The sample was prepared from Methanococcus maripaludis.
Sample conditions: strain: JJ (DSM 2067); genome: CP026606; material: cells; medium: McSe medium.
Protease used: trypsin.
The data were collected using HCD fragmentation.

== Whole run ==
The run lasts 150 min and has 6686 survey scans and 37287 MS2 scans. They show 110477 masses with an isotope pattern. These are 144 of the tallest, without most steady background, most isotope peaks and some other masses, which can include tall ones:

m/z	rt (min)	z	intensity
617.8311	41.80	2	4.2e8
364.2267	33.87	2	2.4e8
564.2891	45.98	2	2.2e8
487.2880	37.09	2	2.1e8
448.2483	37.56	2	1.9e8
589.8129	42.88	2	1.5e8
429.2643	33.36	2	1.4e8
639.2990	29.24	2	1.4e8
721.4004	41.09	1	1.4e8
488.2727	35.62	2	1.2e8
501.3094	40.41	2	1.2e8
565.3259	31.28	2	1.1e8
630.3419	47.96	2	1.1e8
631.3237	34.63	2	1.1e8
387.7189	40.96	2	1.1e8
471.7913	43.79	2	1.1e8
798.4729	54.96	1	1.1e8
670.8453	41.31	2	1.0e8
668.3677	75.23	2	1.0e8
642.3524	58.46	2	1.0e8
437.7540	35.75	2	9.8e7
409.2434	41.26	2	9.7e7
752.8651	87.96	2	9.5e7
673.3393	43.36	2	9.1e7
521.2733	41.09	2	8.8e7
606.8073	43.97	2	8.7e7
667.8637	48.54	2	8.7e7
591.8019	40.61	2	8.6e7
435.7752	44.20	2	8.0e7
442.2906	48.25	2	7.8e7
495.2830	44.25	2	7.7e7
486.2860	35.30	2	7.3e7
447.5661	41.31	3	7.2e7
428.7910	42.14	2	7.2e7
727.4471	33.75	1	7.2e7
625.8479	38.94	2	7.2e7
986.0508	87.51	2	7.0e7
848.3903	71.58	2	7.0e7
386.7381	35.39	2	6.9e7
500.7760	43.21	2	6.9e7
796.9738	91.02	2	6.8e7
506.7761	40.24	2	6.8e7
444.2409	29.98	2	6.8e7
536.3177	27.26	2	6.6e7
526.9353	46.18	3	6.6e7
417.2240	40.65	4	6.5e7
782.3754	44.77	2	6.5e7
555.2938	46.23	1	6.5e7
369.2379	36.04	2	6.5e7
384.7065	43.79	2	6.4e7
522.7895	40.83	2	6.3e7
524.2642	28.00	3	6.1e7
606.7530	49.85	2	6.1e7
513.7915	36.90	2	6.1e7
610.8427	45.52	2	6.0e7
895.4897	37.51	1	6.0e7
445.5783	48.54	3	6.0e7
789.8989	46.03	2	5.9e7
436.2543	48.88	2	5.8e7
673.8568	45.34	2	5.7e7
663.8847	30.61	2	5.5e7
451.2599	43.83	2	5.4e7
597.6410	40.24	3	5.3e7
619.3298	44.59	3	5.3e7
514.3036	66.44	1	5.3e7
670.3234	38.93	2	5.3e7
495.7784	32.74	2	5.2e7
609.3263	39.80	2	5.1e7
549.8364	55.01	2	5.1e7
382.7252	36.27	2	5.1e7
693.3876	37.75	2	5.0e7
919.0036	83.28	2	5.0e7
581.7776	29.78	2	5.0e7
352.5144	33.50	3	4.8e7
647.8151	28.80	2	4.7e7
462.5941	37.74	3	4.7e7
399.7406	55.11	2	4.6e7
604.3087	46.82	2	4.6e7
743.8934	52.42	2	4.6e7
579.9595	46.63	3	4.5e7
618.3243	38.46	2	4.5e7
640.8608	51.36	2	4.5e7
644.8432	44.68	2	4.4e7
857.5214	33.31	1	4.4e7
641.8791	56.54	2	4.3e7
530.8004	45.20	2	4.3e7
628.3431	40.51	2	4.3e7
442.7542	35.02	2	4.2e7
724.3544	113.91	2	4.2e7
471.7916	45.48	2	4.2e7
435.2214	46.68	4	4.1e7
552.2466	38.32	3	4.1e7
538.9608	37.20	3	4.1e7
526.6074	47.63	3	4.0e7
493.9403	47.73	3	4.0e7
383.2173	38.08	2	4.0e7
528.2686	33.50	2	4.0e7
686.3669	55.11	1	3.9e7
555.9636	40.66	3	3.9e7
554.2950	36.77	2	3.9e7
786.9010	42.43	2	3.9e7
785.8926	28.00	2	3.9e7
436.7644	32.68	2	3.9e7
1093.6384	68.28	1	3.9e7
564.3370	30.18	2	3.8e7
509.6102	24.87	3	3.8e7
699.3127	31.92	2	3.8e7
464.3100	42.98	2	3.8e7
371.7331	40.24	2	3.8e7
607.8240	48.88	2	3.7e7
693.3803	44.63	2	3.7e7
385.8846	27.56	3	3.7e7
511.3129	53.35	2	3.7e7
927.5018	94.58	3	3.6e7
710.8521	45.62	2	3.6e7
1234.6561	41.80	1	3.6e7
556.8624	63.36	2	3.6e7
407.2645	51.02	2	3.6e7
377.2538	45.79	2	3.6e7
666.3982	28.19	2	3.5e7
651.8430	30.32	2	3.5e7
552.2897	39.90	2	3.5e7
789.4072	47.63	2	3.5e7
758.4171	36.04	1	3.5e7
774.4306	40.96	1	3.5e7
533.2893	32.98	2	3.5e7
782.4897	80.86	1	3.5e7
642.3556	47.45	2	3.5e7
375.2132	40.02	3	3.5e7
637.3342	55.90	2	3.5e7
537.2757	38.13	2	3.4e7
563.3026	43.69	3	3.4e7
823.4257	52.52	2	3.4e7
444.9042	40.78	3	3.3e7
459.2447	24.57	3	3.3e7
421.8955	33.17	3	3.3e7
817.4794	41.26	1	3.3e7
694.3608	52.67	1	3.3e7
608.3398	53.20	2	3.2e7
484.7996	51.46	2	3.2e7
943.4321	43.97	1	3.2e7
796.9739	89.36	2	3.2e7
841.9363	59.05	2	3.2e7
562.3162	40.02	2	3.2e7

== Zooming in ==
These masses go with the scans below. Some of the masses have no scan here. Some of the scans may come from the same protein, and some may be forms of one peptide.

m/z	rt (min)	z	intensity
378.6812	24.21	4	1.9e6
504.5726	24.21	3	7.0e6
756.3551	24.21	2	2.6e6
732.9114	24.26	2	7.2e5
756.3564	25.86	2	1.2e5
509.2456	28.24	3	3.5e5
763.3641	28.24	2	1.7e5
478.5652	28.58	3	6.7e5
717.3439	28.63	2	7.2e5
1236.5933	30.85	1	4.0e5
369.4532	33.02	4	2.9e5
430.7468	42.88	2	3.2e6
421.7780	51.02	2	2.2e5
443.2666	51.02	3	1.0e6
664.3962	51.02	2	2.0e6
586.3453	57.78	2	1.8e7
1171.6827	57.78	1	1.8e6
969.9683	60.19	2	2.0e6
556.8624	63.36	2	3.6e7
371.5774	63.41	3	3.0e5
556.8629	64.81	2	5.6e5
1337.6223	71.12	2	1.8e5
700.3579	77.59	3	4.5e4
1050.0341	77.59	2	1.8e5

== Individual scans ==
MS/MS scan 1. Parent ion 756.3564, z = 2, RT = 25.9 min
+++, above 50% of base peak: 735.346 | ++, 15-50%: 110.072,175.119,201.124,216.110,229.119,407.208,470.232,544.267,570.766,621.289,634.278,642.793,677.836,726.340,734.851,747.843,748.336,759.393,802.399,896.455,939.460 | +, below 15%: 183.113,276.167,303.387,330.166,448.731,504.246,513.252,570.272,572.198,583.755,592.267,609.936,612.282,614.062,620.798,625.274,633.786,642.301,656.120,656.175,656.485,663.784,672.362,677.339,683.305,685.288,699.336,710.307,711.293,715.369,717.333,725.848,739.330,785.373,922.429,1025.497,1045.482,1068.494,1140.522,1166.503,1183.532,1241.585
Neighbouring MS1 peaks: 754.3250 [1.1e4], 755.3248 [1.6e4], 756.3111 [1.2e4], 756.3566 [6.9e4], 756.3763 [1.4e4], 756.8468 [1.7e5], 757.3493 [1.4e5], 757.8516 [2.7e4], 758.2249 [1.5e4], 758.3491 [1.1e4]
Peak identities: 175.119 = y1 +R | 276.167 = y2 +T | 407.208 = y3 +M | 544.267 = y4 +H | 715.369 = y5 +K[+43.0058] | 802.399 = y6 +S | 939.460 = y7 +H | 470.232 = y7++ | 1068.494 = y8 +E | 642.301 = y10++ +TN | 229.119 = b2 +DL | 330.166 = b3 +T | 710.307 = b6 +NEH | 785.373 = y6-NH3 | 922.429 = y7-NH3 | 633.786 = y10-NH3++ | 201.124 = a2 | 747.843 = p-NH3++ | 110.072 = immonium H
Top hit: DLTNEHSK[+43.0058]HMTR
Match probability: 70%
Lower-ranked matches: [+43.0058]-DLTNEHSKHMTR 15%; something unlisted 15%
Source protein: Small ribosomal subunit protein eS1 (rps3ae, Q6LZG0)

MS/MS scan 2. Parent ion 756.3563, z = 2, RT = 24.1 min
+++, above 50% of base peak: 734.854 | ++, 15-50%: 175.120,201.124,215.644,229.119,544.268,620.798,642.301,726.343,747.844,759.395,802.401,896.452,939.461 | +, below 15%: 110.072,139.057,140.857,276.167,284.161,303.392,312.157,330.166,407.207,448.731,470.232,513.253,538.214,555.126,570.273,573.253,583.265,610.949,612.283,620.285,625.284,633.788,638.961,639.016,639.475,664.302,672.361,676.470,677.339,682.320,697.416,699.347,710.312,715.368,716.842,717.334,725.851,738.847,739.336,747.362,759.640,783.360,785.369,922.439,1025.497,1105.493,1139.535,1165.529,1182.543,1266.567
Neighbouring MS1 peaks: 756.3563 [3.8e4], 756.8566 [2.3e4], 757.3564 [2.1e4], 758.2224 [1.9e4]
Peak identities: 175.120 = y1 +R | 276.167 = y2 +T | 407.207 = y3 +M | 544.268 = y4 +H | 715.368 = y5 +K[+43.0058] | 802.401 = y6 +S | 939.461 = y7 +H | 470.232 = y7++ | 1182.543 = y9 +NE | 642.301 = y10++ +T | 229.119 = b2 +DL | 330.166 = b3 +T | 573.253 = b5 +NE | 710.312 = b6 +H | 785.369 = y6-NH3 | 922.439 = y7-NH3 | 1165.529 = y9-NH3 | 583.265 = y9-NH3++ | 1266.567 = y10-NH3 | 633.788 = y10-NH3++ | 312.157 = b3-H2O | 201.124 = a2 | 682.320 = a6 | 747.844 = p-NH3++ | 110.072 = immonium H
Top hit: DLTNEHSK[+43.0058]HMTR
Match probability: 85%
Lower-ranked matches: something unlisted 15%
Source protein: Small ribosomal subunit protein eS1 (rps3ae, Q6LZG0)

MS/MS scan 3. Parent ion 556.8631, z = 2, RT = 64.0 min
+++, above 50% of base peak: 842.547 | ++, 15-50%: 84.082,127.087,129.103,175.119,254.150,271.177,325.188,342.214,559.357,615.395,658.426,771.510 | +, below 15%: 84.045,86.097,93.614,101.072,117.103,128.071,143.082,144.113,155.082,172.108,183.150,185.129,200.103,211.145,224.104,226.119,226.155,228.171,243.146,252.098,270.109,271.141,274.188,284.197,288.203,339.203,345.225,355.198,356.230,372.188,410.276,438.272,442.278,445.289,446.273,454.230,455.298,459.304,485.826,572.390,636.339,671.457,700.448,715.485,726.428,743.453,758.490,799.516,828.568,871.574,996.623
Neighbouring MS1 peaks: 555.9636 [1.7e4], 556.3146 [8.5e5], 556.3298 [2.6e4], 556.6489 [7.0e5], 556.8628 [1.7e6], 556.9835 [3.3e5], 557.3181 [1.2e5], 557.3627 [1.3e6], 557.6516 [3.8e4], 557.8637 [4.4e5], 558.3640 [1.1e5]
Peak identities: 175.119 = y1 +R | 274.188 = y2 +V | 345.225 = y3 +A | 446.273 = y4 +T | 559.357 = y5 +L | 658.426 = y6 +V | 771.510 = y7 +L | 842.547 = y8 +A | 271.177 = b2 +VK[+43.0058] | 342.214 = b3 +A | 455.298 = b4 +L | 996.623 = y9-NH3 | 254.150 = b2-NH3 | 325.188 = b3-NH3 | 438.272 = b4-NH3 | 185.129 = int(AL) | 243.146 = int(K[+43.0058]A) | 284.197 = int(ALV) | 356.230 = int(K[+43.0058]AL) | 86.097 = immonium L/I
Top hit: VK[+43.0058]ALVLTAVR
Match probability: 70%
Lower-ranked matches: [+43.0058]-VKALVLTAVR 20%
Source protein: Small ribosomal subunit protein eS1 (rps3ae, Q6LZG0)

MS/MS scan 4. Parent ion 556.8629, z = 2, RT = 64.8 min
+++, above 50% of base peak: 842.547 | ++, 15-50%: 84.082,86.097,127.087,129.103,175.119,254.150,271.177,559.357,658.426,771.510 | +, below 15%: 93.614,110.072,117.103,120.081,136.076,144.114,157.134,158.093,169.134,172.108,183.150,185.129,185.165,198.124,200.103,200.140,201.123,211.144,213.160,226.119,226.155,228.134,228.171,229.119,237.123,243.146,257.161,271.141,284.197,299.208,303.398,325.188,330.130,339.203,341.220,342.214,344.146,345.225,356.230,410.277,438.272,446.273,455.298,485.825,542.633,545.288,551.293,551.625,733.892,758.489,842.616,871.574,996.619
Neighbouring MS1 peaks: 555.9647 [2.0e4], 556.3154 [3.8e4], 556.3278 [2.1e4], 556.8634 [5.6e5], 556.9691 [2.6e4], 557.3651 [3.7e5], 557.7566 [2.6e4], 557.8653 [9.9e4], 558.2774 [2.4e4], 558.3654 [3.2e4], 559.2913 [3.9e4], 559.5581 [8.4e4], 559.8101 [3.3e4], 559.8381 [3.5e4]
Peak identities: 175.119 = y1 +R | 345.225 = y3 +AV | 446.273 = y4 +T | 559.357 = y5 +L | 658.426 = y6 +V | 771.510 = y7 +L | 842.547 = y8 +A | 271.177 = b2 +VK[+43.0058] | 342.214 = b3 +A | 455.298 = b4 +L | 158.093 = y1-NH3 | 257.161 = y2-NH3 | 996.619 = y9-NH3 | 254.150 = b2-NH3 | 325.188 = b3-NH3 | 438.272 = b4-NH3 | 157.134 = int(AL-CO) | 185.129 = int(AL) | 185.165 = int(LV-CO) | 213.160 = int(LV) | 243.146 = int(K[+43.0058]A) | 284.197 = int(ALV) | 356.230 = int(K[+43.0058]AL) | 86.097 = immonium L/I
Top hit: VK[+43.0058]ALVLTAVR
Match probability: 80%
Lower-ranked matches: [+43.0058]-VKALVLTAVR 5%
Source protein: Small ribosomal subunit protein eS1 (rps3ae, Q6LZG0)

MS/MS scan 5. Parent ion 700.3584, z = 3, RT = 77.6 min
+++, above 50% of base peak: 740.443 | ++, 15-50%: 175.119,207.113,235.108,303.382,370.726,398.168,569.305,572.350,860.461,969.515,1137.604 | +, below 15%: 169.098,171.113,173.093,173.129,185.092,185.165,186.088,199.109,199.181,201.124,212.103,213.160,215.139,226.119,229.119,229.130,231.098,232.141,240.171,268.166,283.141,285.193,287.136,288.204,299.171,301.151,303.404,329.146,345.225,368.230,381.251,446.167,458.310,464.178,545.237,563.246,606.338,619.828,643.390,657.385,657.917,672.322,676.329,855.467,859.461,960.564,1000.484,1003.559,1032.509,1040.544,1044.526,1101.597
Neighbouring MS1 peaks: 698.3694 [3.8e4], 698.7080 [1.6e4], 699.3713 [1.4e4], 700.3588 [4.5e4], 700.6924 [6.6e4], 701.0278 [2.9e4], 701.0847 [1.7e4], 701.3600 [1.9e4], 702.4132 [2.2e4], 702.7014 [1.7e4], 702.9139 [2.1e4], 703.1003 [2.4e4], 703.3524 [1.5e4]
Peak identities: 175.119 = y1 +R | 232.141 = y2 +G | 345.225 = y3 +I | 458.310 = y4 +L | 572.350 = y5 +N | 643.390 = y6 +A | 740.443 = y7 +P | 370.726 = y7++ | 855.467 = y8 +D | 969.515 = y9 +N | 1040.544 = y10 +A | 1137.604 = y11 +P | 569.305 = y11++ | 619.828 = y12++ +T | 235.108 = b2 +SF | 464.178 = b5 +GGD | 563.246 = b6 +V | 676.329 = b7 +I | 446.167 = b5-H2O | 545.237 = b6-H2O | 207.113 = a2 | 169.098 = int(PA) | 171.113 = int(IG) | 185.165 = int(VI-CO) | 186.088 = int(GQ) | 199.109 = int(TP) | 213.160 = int(VI) | 283.141 = int(PAN) | 287.136 = int(GQT) | 299.171 = int(IGQ) | 329.146 = int(GGDV) | 398.168 = int(PAND)
Top hit: SFGGDVIGQTPANDPANLIGR
Match probability: 99%
Lower-ranked matches: n/a
Source protein: Small ribosomal subunit protein eS1 (rps3ae, Q6LZG0)

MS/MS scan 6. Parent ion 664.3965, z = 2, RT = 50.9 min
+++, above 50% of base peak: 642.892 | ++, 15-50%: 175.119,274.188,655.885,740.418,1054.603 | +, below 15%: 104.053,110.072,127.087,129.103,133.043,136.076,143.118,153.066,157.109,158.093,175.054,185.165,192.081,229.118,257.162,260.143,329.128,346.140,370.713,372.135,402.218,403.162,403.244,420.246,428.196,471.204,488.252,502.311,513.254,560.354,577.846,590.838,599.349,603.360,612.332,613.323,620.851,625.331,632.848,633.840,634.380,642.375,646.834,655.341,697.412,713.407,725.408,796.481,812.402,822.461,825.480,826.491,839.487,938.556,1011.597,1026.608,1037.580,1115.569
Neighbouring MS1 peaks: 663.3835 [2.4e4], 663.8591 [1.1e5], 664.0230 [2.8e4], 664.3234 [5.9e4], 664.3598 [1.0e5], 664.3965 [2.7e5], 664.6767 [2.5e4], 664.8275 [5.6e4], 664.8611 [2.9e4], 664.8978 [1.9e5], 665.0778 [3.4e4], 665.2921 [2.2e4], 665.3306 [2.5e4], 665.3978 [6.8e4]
Peak identities: 175.119 = y1 +R | 274.188 = y2 +V | 642.375 = b5 | 713.407 = b6 +A | 826.491 = b7 +I | 1054.603 = b9 +VE | 157.109 = y1-H2O | 158.093 = y1-NH3 | 257.162 = y2-NH3 | 1037.580 = b9-NH3 | 1026.608 = a9 | 655.885 = p-NH3++
Top hit: RSK[+43.0058]INAIVEVR
Match probability: 90%
Lower-ranked matches: n/a
Source protein: Small ribosomal subunit protein eS1 (rps3ae, Q6LZG0)

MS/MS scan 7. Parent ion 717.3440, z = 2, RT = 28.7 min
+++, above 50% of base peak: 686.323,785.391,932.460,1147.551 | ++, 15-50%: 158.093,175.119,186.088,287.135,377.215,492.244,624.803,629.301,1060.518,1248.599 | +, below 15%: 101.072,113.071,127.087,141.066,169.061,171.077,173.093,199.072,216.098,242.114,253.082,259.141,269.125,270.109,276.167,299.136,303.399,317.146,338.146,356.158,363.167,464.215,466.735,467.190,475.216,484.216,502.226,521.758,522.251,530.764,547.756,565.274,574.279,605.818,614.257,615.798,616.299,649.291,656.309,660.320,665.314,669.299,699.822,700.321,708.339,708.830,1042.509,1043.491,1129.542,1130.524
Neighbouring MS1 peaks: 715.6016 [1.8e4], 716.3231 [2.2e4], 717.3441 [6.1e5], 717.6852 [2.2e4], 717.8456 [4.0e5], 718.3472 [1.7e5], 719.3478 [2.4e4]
Peak identities: 175.119 = y1 +R | 276.167 = y2 +T | 377.215 = y3 +T | 492.244 = y4 +D | 629.301 = y5 +H | 686.323 = y6 +G | 785.391 = y7 +V | 932.460 = y8 +F | 466.735 = y8++ | 1060.518 = y9 +Q | 530.764 = y9++ | 1147.551 = y10 +S | 574.279 = y10++ | 1248.599 = y11 +T | 624.803 = y11++ | 660.320 = y12++ +A | 186.088 = b2 +NA | 287.135 = b3 +T | 502.226 = b5 +SQ | 649.291 = b6 +F | 475.216 = y4-NH3 | 669.299 = y6-NH3 | 1042.509 = y9-H2O | 1043.491 = y9-NH3 | 521.758 = y9-H2O++ | 522.251 = y9-NH3++ | 1129.542 = y10-H2O | 1130.524 = y10-NH3 | 565.274 = y10-H2O++ | 615.798 = y11-H2O++ | 169.061 = b2-NH3 | 269.125 = b3-H2O | 270.109 = b3-NH3 | 356.158 = b4-H2O | 484.216 = b5-H2O | 158.093 = a2 | 259.141 = a3 | 708.339 = p-H2O++ | 708.830 = p-NH3++ | 173.093 = int(AT) | 216.098 = int(SQ) | 299.136 = int(TSQ-H2O) | 317.146 = int(TSQ) | 363.167 = int(SQF) | 464.215 = int(TSQF) | 101.072 = immonium Q | 616.299 = y11-H2O++ iso1
Top hit: NATSQFVGHDTTR
Match probability: 99%
Lower-ranked matches: n/a
Source protein: Small ribosomal subunit protein eS1 (rps3ae, Q6LZG0)

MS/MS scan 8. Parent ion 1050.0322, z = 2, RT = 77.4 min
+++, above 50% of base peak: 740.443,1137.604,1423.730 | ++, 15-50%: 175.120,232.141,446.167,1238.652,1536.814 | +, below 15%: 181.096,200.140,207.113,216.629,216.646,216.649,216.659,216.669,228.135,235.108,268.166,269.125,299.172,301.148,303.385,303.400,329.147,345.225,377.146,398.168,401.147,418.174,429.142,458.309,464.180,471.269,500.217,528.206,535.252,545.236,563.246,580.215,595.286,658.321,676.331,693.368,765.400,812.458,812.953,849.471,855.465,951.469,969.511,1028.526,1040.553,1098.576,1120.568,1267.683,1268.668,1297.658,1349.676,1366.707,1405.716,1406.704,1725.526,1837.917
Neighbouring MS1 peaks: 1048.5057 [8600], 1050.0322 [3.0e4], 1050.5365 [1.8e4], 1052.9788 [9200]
Same neutral mass as scan 5, at another charge and at about the same time. Recurring here: that scan's y2, y3, y4, y7, y8, y9, y10 and y11.
Peak identities: 175.120 = y1 +R | 232.141 = y2 +G | 345.225 = y3 +I | 458.309 = y4 +L | 740.443 = y7 +PAN | 855.465 = y8 +D | 969.511 = y9 +N | 1040.553 = y10 +A | 1137.604 = y11 +P | 1238.652 = y12 +T | 1366.707 = y13 +Q | 1423.730 = y14 +G | 1536.814 = y15 +I | 235.108 = b2 +SF | 464.180 = b5 +GGD | 563.246 = b6 +V | 676.331 = b7 +I | 1120.568 = y11-NH3 | 1349.676 = y13-NH3 | 1405.716 = y14-H2O | 1406.704 = y14-NH3 | 446.167 = b5-H2O | 545.236 = b6-H2O | 658.321 = b7-H2O | 207.113 = a2 | 535.252 = a6 | 200.140 = int(NL-CO) | 228.135 = int(NL) | 299.172 = int(IGQ) | 329.147 = int(GGDV) | 377.146 = int(FGGD) | 398.168 = int(PAND)
Top hit: SFGGDVIGQTPANDPANLIGR
Match probability: 99%
Lower-ranked matches: n/a
Source protein: Small ribosomal subunit protein eS1 (rps3ae, Q6LZG0)

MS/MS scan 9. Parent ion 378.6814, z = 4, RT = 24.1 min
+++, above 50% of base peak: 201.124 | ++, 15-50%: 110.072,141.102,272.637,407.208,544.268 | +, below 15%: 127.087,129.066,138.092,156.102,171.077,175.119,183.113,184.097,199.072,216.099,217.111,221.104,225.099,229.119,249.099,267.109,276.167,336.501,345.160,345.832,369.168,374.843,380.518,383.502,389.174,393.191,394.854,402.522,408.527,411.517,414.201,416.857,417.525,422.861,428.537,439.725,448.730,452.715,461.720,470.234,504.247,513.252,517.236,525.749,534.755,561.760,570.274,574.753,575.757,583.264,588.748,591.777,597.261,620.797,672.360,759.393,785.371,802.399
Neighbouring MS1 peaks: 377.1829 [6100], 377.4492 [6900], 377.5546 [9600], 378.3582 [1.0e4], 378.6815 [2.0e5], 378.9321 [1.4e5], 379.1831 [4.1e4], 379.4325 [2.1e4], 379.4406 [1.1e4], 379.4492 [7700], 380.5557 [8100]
Peak identities: 175.119 = y1 +R | 276.167 = y2 +T | 407.208 = y3 +M | 544.268 = y4 +H | 272.637 = y4++ | 802.399 = y6 +SK[+43.0058] | 470.234 = y7++ +H | 534.755 = y8++ +E | 591.777 = y9++ +N | 394.854 = y9+++ | 428.537 = y10+++ +T | 229.119 = b2 +DL | 785.371 = y6-NH3 | 393.191 = y6-NH3++ | 461.720 = y7-NH3++ | 525.749 = y8-H2O++ | 583.264 = y9-NH3++ | 201.124 = a2 | 216.099 = int(TN) | 225.099 = int(HS) | 249.099 = int(EH-H2O) | 267.109 = int(EH) | 110.072 = immonium H
Top hit: DLTNEHSK[+43.0058]HMTR
Match probability: 35%
Lower-ranked matches: [+43.0058]-DLTNEHSKHMTR 30%; something unlisted 35%
Source protein: Small ribosomal subunit protein eS1 (rps3ae, Q6LZG0), if the peptide is right

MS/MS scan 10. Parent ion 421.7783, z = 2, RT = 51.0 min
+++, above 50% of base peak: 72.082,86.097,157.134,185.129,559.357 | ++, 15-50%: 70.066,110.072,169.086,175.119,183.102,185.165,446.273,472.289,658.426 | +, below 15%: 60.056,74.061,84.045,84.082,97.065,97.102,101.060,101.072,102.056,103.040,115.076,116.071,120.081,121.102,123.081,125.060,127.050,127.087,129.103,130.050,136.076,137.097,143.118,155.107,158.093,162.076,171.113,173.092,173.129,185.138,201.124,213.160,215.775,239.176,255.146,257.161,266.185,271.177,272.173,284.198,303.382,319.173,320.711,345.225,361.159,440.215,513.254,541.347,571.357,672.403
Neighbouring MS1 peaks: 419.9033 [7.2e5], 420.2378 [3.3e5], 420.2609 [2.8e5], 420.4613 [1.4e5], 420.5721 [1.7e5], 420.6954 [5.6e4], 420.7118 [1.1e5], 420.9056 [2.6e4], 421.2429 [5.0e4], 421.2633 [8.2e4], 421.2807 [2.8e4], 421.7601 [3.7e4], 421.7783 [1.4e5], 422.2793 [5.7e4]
Peak identities: 175.119 = y1 +R | 345.225 = y3 +AV | 446.273 = y4 +T | 559.357 = y5 +L | 658.426 = y6 +V | 185.129 = b2 +AL | 284.198 = b3 +V | 158.093 = y1-NH3 | 257.161 = y2-NH3 | 541.347 = y5-H2O | 271.177 = y5-H2O++ | 320.711 = y6-H2O++ | 266.185 = b3-H2O | 157.134 = a2 | 143.118 = int(AV-CO) | 171.113 = int(AV) | 173.092 = int(TA) | 185.165 = int(LV-CO) | 213.160 = int(LV) | 72.082 = immonium V | 74.061 = immonium T | 86.097 = immonium L/I
Top hit: ALVLTAVR
Match probability: 99%
Lower-ranked matches: n/a
Source protein: Small ribosomal subunit protein eS1 (rps3ae, Q6LZG0)

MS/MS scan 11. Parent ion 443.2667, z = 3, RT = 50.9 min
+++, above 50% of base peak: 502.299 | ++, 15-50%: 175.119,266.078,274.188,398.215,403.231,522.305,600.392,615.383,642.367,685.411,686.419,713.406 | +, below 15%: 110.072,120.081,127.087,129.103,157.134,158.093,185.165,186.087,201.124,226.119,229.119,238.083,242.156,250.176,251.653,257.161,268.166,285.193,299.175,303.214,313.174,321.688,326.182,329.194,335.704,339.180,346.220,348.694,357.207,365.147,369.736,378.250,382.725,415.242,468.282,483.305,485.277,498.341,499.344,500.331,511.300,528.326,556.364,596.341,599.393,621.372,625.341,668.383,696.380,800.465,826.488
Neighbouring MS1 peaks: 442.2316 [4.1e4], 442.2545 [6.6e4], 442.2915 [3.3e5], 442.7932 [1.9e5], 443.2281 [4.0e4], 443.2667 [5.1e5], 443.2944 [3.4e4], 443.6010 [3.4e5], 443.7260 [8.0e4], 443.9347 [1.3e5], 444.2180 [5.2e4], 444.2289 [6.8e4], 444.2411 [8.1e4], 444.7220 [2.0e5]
Same neutral mass as scan 6, in a different charge state and at about the same time. Shared peaks include scan 6's b5, b6, b7, y1 and y2.
Peak identities: 175.119 = y1 +R | 274.188 = y2 +V | 403.231 = y3 +E | 502.299 = y4 +V | 251.653 = y4++ | 615.383 = y5 +I | 686.419 = y6 +A | 800.465 = y7 +N | 415.242 = b3 +RSK[+43.0058] | 528.326 = b4 +I | 642.367 = b5 +N | 321.688 = b5++ | 713.406 = b6 +A | 357.207 = b6++ | 826.488 = b7 +I | 158.093 = y1-NH3 | 257.161 = y2-NH3 | 485.277 = y4-NH3 | 398.215 = b3-NH3 | 511.300 = b4-NH3 | 625.341 = b5-NH3 | 313.174 = b5-NH3++ | 696.380 = b6-NH3 | 348.694 = b6-NH3++ | 500.331 = a4 | 685.411 = a6 | 186.087 = int(NA) | 201.124 = int(VE-CO) | 229.119 = int(VE) | 285.193 = int(K[+43.0058]I)
Top hit: RSK[+43.0058]INAIVEVR
Match probability: 85%
Lower-ranked matches: something unlisted 15%
Source protein: Small ribosomal subunit protein eS1 (rps3ae, Q6LZG0)

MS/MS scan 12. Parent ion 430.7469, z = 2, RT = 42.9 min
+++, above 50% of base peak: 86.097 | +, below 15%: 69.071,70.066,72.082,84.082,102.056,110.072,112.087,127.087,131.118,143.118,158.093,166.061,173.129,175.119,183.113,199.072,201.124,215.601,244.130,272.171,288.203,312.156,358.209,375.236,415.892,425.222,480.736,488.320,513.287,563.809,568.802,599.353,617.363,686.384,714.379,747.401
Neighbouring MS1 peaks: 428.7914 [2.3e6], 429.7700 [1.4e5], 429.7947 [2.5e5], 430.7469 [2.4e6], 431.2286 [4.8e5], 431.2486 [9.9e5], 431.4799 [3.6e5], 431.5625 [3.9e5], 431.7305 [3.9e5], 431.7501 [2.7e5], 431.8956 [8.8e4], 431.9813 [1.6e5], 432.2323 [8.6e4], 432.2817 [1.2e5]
Peak identities: 175.119 = y1 +R | 288.203 = y2 +L | 375.236 = y3 +S | 488.320 = y4 +I | 617.363 = y5 +E | 244.130 = b2 +[+43.0058]-IS | 158.093 = y1-NH3 | 358.209 = y3-NH3 | 599.353 = y5-H2O | 173.129 = int(IS-CO) | 183.113 = int(IS-H2O) | 201.124 = int(IS) | 86.097 = immonium L/I | 102.056 = immonium E | 112.087 = immonium R-NH3
Top hit: [+43.0058]-ISEISLR
Match probability: 35%
Lower-ranked matches: something unlisted 65%
Source protein: Small ribosomal subunit protein eS1 (rps3ae, Q6LZG0), if the peptide is right

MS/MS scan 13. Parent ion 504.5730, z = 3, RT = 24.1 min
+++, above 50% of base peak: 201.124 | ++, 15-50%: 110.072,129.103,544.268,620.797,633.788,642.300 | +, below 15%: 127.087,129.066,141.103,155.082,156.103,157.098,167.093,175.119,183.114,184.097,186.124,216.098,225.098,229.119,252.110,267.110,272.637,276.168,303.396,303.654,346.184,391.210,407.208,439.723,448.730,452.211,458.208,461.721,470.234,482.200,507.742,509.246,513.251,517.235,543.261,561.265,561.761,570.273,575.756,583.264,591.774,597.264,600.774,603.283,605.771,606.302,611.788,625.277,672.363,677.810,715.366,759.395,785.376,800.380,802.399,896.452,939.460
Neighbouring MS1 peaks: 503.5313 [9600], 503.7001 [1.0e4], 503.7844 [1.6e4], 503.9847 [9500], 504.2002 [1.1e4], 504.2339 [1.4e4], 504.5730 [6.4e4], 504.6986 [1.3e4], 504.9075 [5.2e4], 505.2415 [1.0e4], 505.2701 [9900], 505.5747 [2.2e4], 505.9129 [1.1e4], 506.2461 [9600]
Peak identities: 175.119 = y1 +R | 276.168 = y2 +T | 407.208 = y3 +M | 544.268 = y4 +H | 272.637 = y4++ | 715.366 = y5 +K[+43.0058] | 802.399 = y6 +S | 939.460 = y7 +H | 470.234 = y7++ | 591.774 = y9++ +NE | 642.300 = y10++ +T | 229.119 = b2 +DL | 785.376 = y6-NH3 | 461.721 = y7-NH3++ | 583.264 = y9-NH3++ | 633.788 = y10-NH3++ | 201.124 = a2 | 216.098 = int(TN) | 225.098 = int(HS) | 267.110 = int(EH) | 482.200 = int(TNEH) | 110.072 = immonium H
Top hit: DLTNEHSK[+43.0058]HMTR
Match probability: 30%
Lower-ranked matches: [+43.0058]-DLTNEHSKHMTR 15%; something unlisted 55%
Source protein: Small ribosomal subunit protein eS1 (rps3ae, Q6LZG0), if the peptide is right

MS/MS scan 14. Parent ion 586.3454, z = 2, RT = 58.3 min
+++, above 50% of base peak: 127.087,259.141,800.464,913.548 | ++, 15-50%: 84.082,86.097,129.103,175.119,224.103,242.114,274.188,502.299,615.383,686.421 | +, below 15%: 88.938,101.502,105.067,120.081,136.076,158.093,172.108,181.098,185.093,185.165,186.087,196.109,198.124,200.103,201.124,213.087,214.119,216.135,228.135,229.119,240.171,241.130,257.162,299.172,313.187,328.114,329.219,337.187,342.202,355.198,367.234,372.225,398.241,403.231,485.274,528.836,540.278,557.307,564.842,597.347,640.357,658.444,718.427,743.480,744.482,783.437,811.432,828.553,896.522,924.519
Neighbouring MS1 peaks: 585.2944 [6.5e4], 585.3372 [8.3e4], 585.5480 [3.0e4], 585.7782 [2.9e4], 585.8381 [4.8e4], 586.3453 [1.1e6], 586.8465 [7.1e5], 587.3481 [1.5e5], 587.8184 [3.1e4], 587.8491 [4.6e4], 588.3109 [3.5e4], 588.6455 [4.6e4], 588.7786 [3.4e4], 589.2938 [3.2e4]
Relative to scan 11, the neutral mass is about 156.10 Da lighter. Shared peaks include scan 11's y1, y2, y3, y4, y5, y6 and y7. Moved by the same mass: that scan's b3 to 259.141 (b2 here), b4 to 372.225 (b3 here), b6 to 557.307 (b5 here).
Peak identities: 175.119 = y1 +R | 274.188 = y2 +V | 403.231 = y3 +E | 502.299 = y4 +V | 615.383 = y5 +I | 686.421 = y6 +A | 800.464 = y7 +N | 913.548 = y8 +I | 259.141 = b2 +SK[+43.0058] | 372.225 = b3 +I | 557.307 = b5 +NA | 158.093 = y1-NH3 | 257.162 = y2-NH3 | 485.274 = y4-NH3 | 783.437 = y7-NH3 | 896.522 = y8-NH3 | 241.130 = b2-H2O | 242.114 = b2-NH3 | 355.198 = b3-NH3 | 540.278 = b5-NH3 | 186.087 = int(NA) | 201.124 = int(VE-CO) | 228.135 = int(IN) | 229.119 = int(VE) | 299.172 = int(INA) | 342.202 = int(IVE) | 398.241 = int(NAIV) | 86.097 = immonium L/I
Top hit: SK[+43.0058]INAIVEVR
Match probability: 90%
Lower-ranked matches: n/a
Source protein: Small ribosomal subunit protein eS1 (rps3ae, Q6LZG0)

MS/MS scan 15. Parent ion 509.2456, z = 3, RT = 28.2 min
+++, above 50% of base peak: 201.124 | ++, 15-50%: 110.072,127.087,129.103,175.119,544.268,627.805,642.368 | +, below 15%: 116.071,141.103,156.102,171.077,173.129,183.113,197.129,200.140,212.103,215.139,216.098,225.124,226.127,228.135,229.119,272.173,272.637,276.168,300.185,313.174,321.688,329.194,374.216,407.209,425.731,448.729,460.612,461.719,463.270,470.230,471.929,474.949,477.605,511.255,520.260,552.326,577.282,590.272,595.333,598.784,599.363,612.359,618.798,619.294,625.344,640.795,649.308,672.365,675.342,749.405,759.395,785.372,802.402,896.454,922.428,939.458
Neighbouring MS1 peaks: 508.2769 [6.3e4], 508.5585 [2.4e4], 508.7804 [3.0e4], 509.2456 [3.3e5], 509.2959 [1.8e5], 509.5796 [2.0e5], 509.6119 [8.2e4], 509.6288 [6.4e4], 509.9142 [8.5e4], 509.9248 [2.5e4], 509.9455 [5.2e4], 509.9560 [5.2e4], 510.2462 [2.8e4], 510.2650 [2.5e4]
Against scan 2, the neutral mass is about 14.02 Da heavier. Recurring here: scan 2's b2, y1, y2, y3 and y4. Moved by the same mass, divided by the ion's charge: scan 2's y10++ to 649.308.
Peak identities: 175.119 = y1 +R | 276.168 = y2 +T | 407.209 = y3 +M | 544.268 = y4 +H | 272.637 = y4++ | 672.365 = y5 +K | 759.395 = y6 +S | 896.454 = y7 +H | 448.729 = y7++ | 598.784 = y9++ +NE[+57.0215] | 649.308 = y10++ +T | 229.119 = b2 +DL | 590.272 = y9-NH3++ | 640.795 = y10-NH3++ | 201.124 = a2 | 197.129 = int(LT-H2O) | 215.139 = int(LT) | 216.098 = int(TN) | 110.072 = immonium H
Top hit: DLTNE[+57.0215]HSKHMTR
Match probability: 70%
Lower-ranked matches: something unlisted 30%
Source protein: Small ribosomal subunit protein eS1 (rps3ae, Q6LZG0), if the peptide is right

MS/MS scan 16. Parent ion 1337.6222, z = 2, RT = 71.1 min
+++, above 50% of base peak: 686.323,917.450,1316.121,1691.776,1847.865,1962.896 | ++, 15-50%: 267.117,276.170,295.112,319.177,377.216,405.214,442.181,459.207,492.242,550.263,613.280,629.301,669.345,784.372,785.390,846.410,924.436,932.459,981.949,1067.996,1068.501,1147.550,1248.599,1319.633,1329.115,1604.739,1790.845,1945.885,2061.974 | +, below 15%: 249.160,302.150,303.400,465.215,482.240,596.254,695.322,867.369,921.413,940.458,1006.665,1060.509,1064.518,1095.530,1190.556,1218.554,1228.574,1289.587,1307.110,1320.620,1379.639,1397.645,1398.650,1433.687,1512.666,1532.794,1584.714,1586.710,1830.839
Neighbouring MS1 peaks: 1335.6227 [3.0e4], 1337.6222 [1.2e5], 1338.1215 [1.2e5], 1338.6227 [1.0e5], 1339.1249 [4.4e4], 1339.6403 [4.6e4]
Against scan 7, this peptide measures about 1240.56 Da heavier. Recurring here: that scan's y4, y5, y6, y7, y8, y9, y10 and y11.
Peak identities: 276.170 = y2 +TR | 377.216 = y3 +T | 492.242 = y4 +D | 629.301 = y5 +H | 686.323 = y6 +G | 785.390 = y7 +V | 932.459 = y8 +F | 1060.509 = y9 +Q | 1147.550 = y10 +S | 1248.599 = y11 +T | 1319.633 = y12 +A | 1433.687 = y13 +N | 1604.739 = y15 +GN | 1691.776 = y16 +S | 1790.845 = y17 +V | 1847.865 = y18 +G | 924.436 = y18++ | 1962.896 = y19 +D | 981.949 = y19++ | 2061.974 = y20 +V | 295.112 = b2 +MY | 442.181 = b3 +F | 613.280 = b4 +K[+43.0058] | 1830.839 = y18-NH3 | 596.254 = b4-NH3 | 695.322 = b5-NH3 | 867.369 = b7-NH3 | 267.117 = a2 | 1329.115 = p-NH3++ | 319.177 = int(FK[+43.0058]) | 482.240 = int(YFK[+43.0058])
Top hit: MYFK[+43.0058]VDGVSGNNATSQFVGHDTTR
Match probability: 90%
Lower-ranked matches: n/a
Source protein: Small ribosomal subunit protein eS1 (rps3ae, Q6LZG0)

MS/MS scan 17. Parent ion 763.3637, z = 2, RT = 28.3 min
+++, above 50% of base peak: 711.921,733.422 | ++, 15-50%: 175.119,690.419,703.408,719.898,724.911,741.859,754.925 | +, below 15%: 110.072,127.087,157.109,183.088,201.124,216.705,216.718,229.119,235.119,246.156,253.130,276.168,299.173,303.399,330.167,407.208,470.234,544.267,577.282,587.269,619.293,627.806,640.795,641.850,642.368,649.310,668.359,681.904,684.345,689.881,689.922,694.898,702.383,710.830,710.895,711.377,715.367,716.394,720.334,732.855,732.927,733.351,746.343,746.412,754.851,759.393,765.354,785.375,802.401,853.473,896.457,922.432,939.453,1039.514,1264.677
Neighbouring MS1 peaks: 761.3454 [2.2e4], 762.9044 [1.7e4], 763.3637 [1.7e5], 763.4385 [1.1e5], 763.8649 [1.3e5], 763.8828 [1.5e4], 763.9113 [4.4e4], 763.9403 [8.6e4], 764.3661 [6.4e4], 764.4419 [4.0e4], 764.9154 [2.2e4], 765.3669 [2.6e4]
Peak identities: 175.119 = y1 +R | 276.168 = y2 +T | 407.208 = y3 +M | 544.267 = y4 +H | 759.393 = y6 +SK | 896.457 = y7 +H | 649.310 = y10++ +TNE[+57.0215] | 229.119 = b2 +DL | 330.167 = b3 +T | 157.109 = y1-H2O | 640.795 = y10-NH3++ | 201.124 = a2 | 754.851 = p-NH3++ | 110.072 = immonium H
Top hit: DLTNE[+57.0215]HSKHMTR
Match probability: 35%
Lower-ranked matches: something unlisted 65%
Source protein: Small ribosomal subunit protein eS1 (rps3ae, Q6LZG0), if the peptide is right

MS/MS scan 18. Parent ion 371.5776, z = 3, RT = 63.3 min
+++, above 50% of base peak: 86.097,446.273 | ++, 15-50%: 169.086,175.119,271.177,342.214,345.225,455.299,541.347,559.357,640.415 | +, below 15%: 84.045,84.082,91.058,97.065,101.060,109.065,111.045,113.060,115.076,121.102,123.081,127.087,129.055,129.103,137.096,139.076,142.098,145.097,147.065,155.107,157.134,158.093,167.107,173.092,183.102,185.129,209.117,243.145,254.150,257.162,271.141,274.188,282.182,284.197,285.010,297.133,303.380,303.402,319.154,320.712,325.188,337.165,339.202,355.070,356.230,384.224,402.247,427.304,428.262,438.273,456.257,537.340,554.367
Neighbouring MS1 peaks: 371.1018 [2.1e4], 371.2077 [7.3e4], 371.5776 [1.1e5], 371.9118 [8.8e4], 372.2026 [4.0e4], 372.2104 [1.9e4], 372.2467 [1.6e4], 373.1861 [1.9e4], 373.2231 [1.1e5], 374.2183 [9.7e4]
Against scan 10, this peptide measures about 270.17 Da heavier. Recurring here: that scan's y1, y3, y4 and y5. Shifted by that mass: scan 10's b2 to 455.299 (b4 here), b3 to 554.367 (b5 here).
Peak identities: 175.119 = y1 +R | 274.188 = y2 +V | 345.225 = y3 +A | 446.273 = y4 +T | 559.357 = y5 +L | 271.177 = b2 +VK[+43.0058] | 342.214 = b3 +A | 455.299 = b4 +L | 554.367 = b5 +V | 158.093 = y1-NH3 | 257.162 = y2-NH3 | 428.262 = y4-H2O | 541.347 = y5-H2O | 640.415 = y6-H2O | 320.712 = y6-H2O++ | 254.150 = b2-NH3 | 127.087 = b2-H2O++ | 325.188 = b3-NH3 | 438.273 = b4-NH3 | 537.340 = b5-NH3 | 427.304 = a4 | 145.097 = int(TA-CO) | 157.134 = int(AL-CO) | 173.092 = int(TA) | 185.129 = int(AL) | 243.145 = int(K[+43.0058]A) | 284.197 = int(ALV) | 356.230 = int(K[+43.0058]AL) | 86.097 = immonium L/I
Top hit: VK[+43.0058]ALVLTAVR
Match probability: 75%
Lower-ranked matches: [+43.0058]-VKALVLTAVR 15%
Source protein: Small ribosomal subunit protein eS1 (rps3ae, Q6LZG0)

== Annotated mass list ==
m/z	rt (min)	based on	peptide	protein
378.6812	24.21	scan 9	DLTNEHSK[+43.0058]HMTR (only a guess)	rps3ae, if the peptide is right
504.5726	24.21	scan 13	DLTNEHSK[+43.0058]HMTR (only a guess)	rps3ae, if the peptide is right
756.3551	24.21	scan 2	DLTNEHSK[+43.0058]HMTR	rps3ae
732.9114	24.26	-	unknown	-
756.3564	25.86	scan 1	DLTNEHSK[+43.0058]HMTR (site uncertain)	rps3ae
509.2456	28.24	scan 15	DLTNE[+57.0215]HSKHMTR (uncertain)	rps3ae, if the peptide is right
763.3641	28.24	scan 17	DLTNE[+57.0215]HSKHMTR (only a guess)	rps3ae, if the peptide is right
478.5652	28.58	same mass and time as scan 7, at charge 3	NATSQFVGHDTTR	rps3ae
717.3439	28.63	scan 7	NATSQFVGHDTTR	rps3ae
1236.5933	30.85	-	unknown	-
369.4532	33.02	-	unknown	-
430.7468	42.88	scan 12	[+43.0058]-ISEISLR (only a guess)	rps3ae, if the peptide is right
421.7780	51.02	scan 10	ALVLTAVR	rps3ae
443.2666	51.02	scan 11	RSK[+43.0058]INAIVEVR	rps3ae
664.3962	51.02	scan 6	RSK[+43.0058]INAIVEVR	rps3ae
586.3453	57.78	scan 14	SK[+43.0058]INAIVEVR	rps3ae
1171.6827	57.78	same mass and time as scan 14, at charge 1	SK[+43.0058]INAIVEVR	rps3ae
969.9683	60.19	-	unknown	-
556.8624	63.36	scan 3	VK[+43.0058]ALVLTAVR (site uncertain)	rps3ae
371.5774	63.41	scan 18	VK[+43.0058]ALVLTAVR (site uncertain)	rps3ae
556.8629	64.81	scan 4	VK[+43.0058]ALVLTAVR (site uncertain)	rps3ae
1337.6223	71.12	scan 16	MYFK[+43.0058]VDGVSGNNATSQFVGHDTTR	rps3ae
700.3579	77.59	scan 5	SFGGDVIGQTPANDPANLIGR	rps3ae
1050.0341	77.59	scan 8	SFGGDVIGQTPANDPANLIGR	rps3ae

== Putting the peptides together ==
- Scans 1, 2, 3, 4, 5, 6, 7, 8, 10, 11, 14, 16 and 18: 8 peptides of Small ribosomal subunit protein eS1 (rps3ae, Q6LZG0). These scans cover residues 32-52, 60-95, 106-116 and 125-134 of its 225 residues. Scans 9, 12, 13, 15 and 17 may belong here too.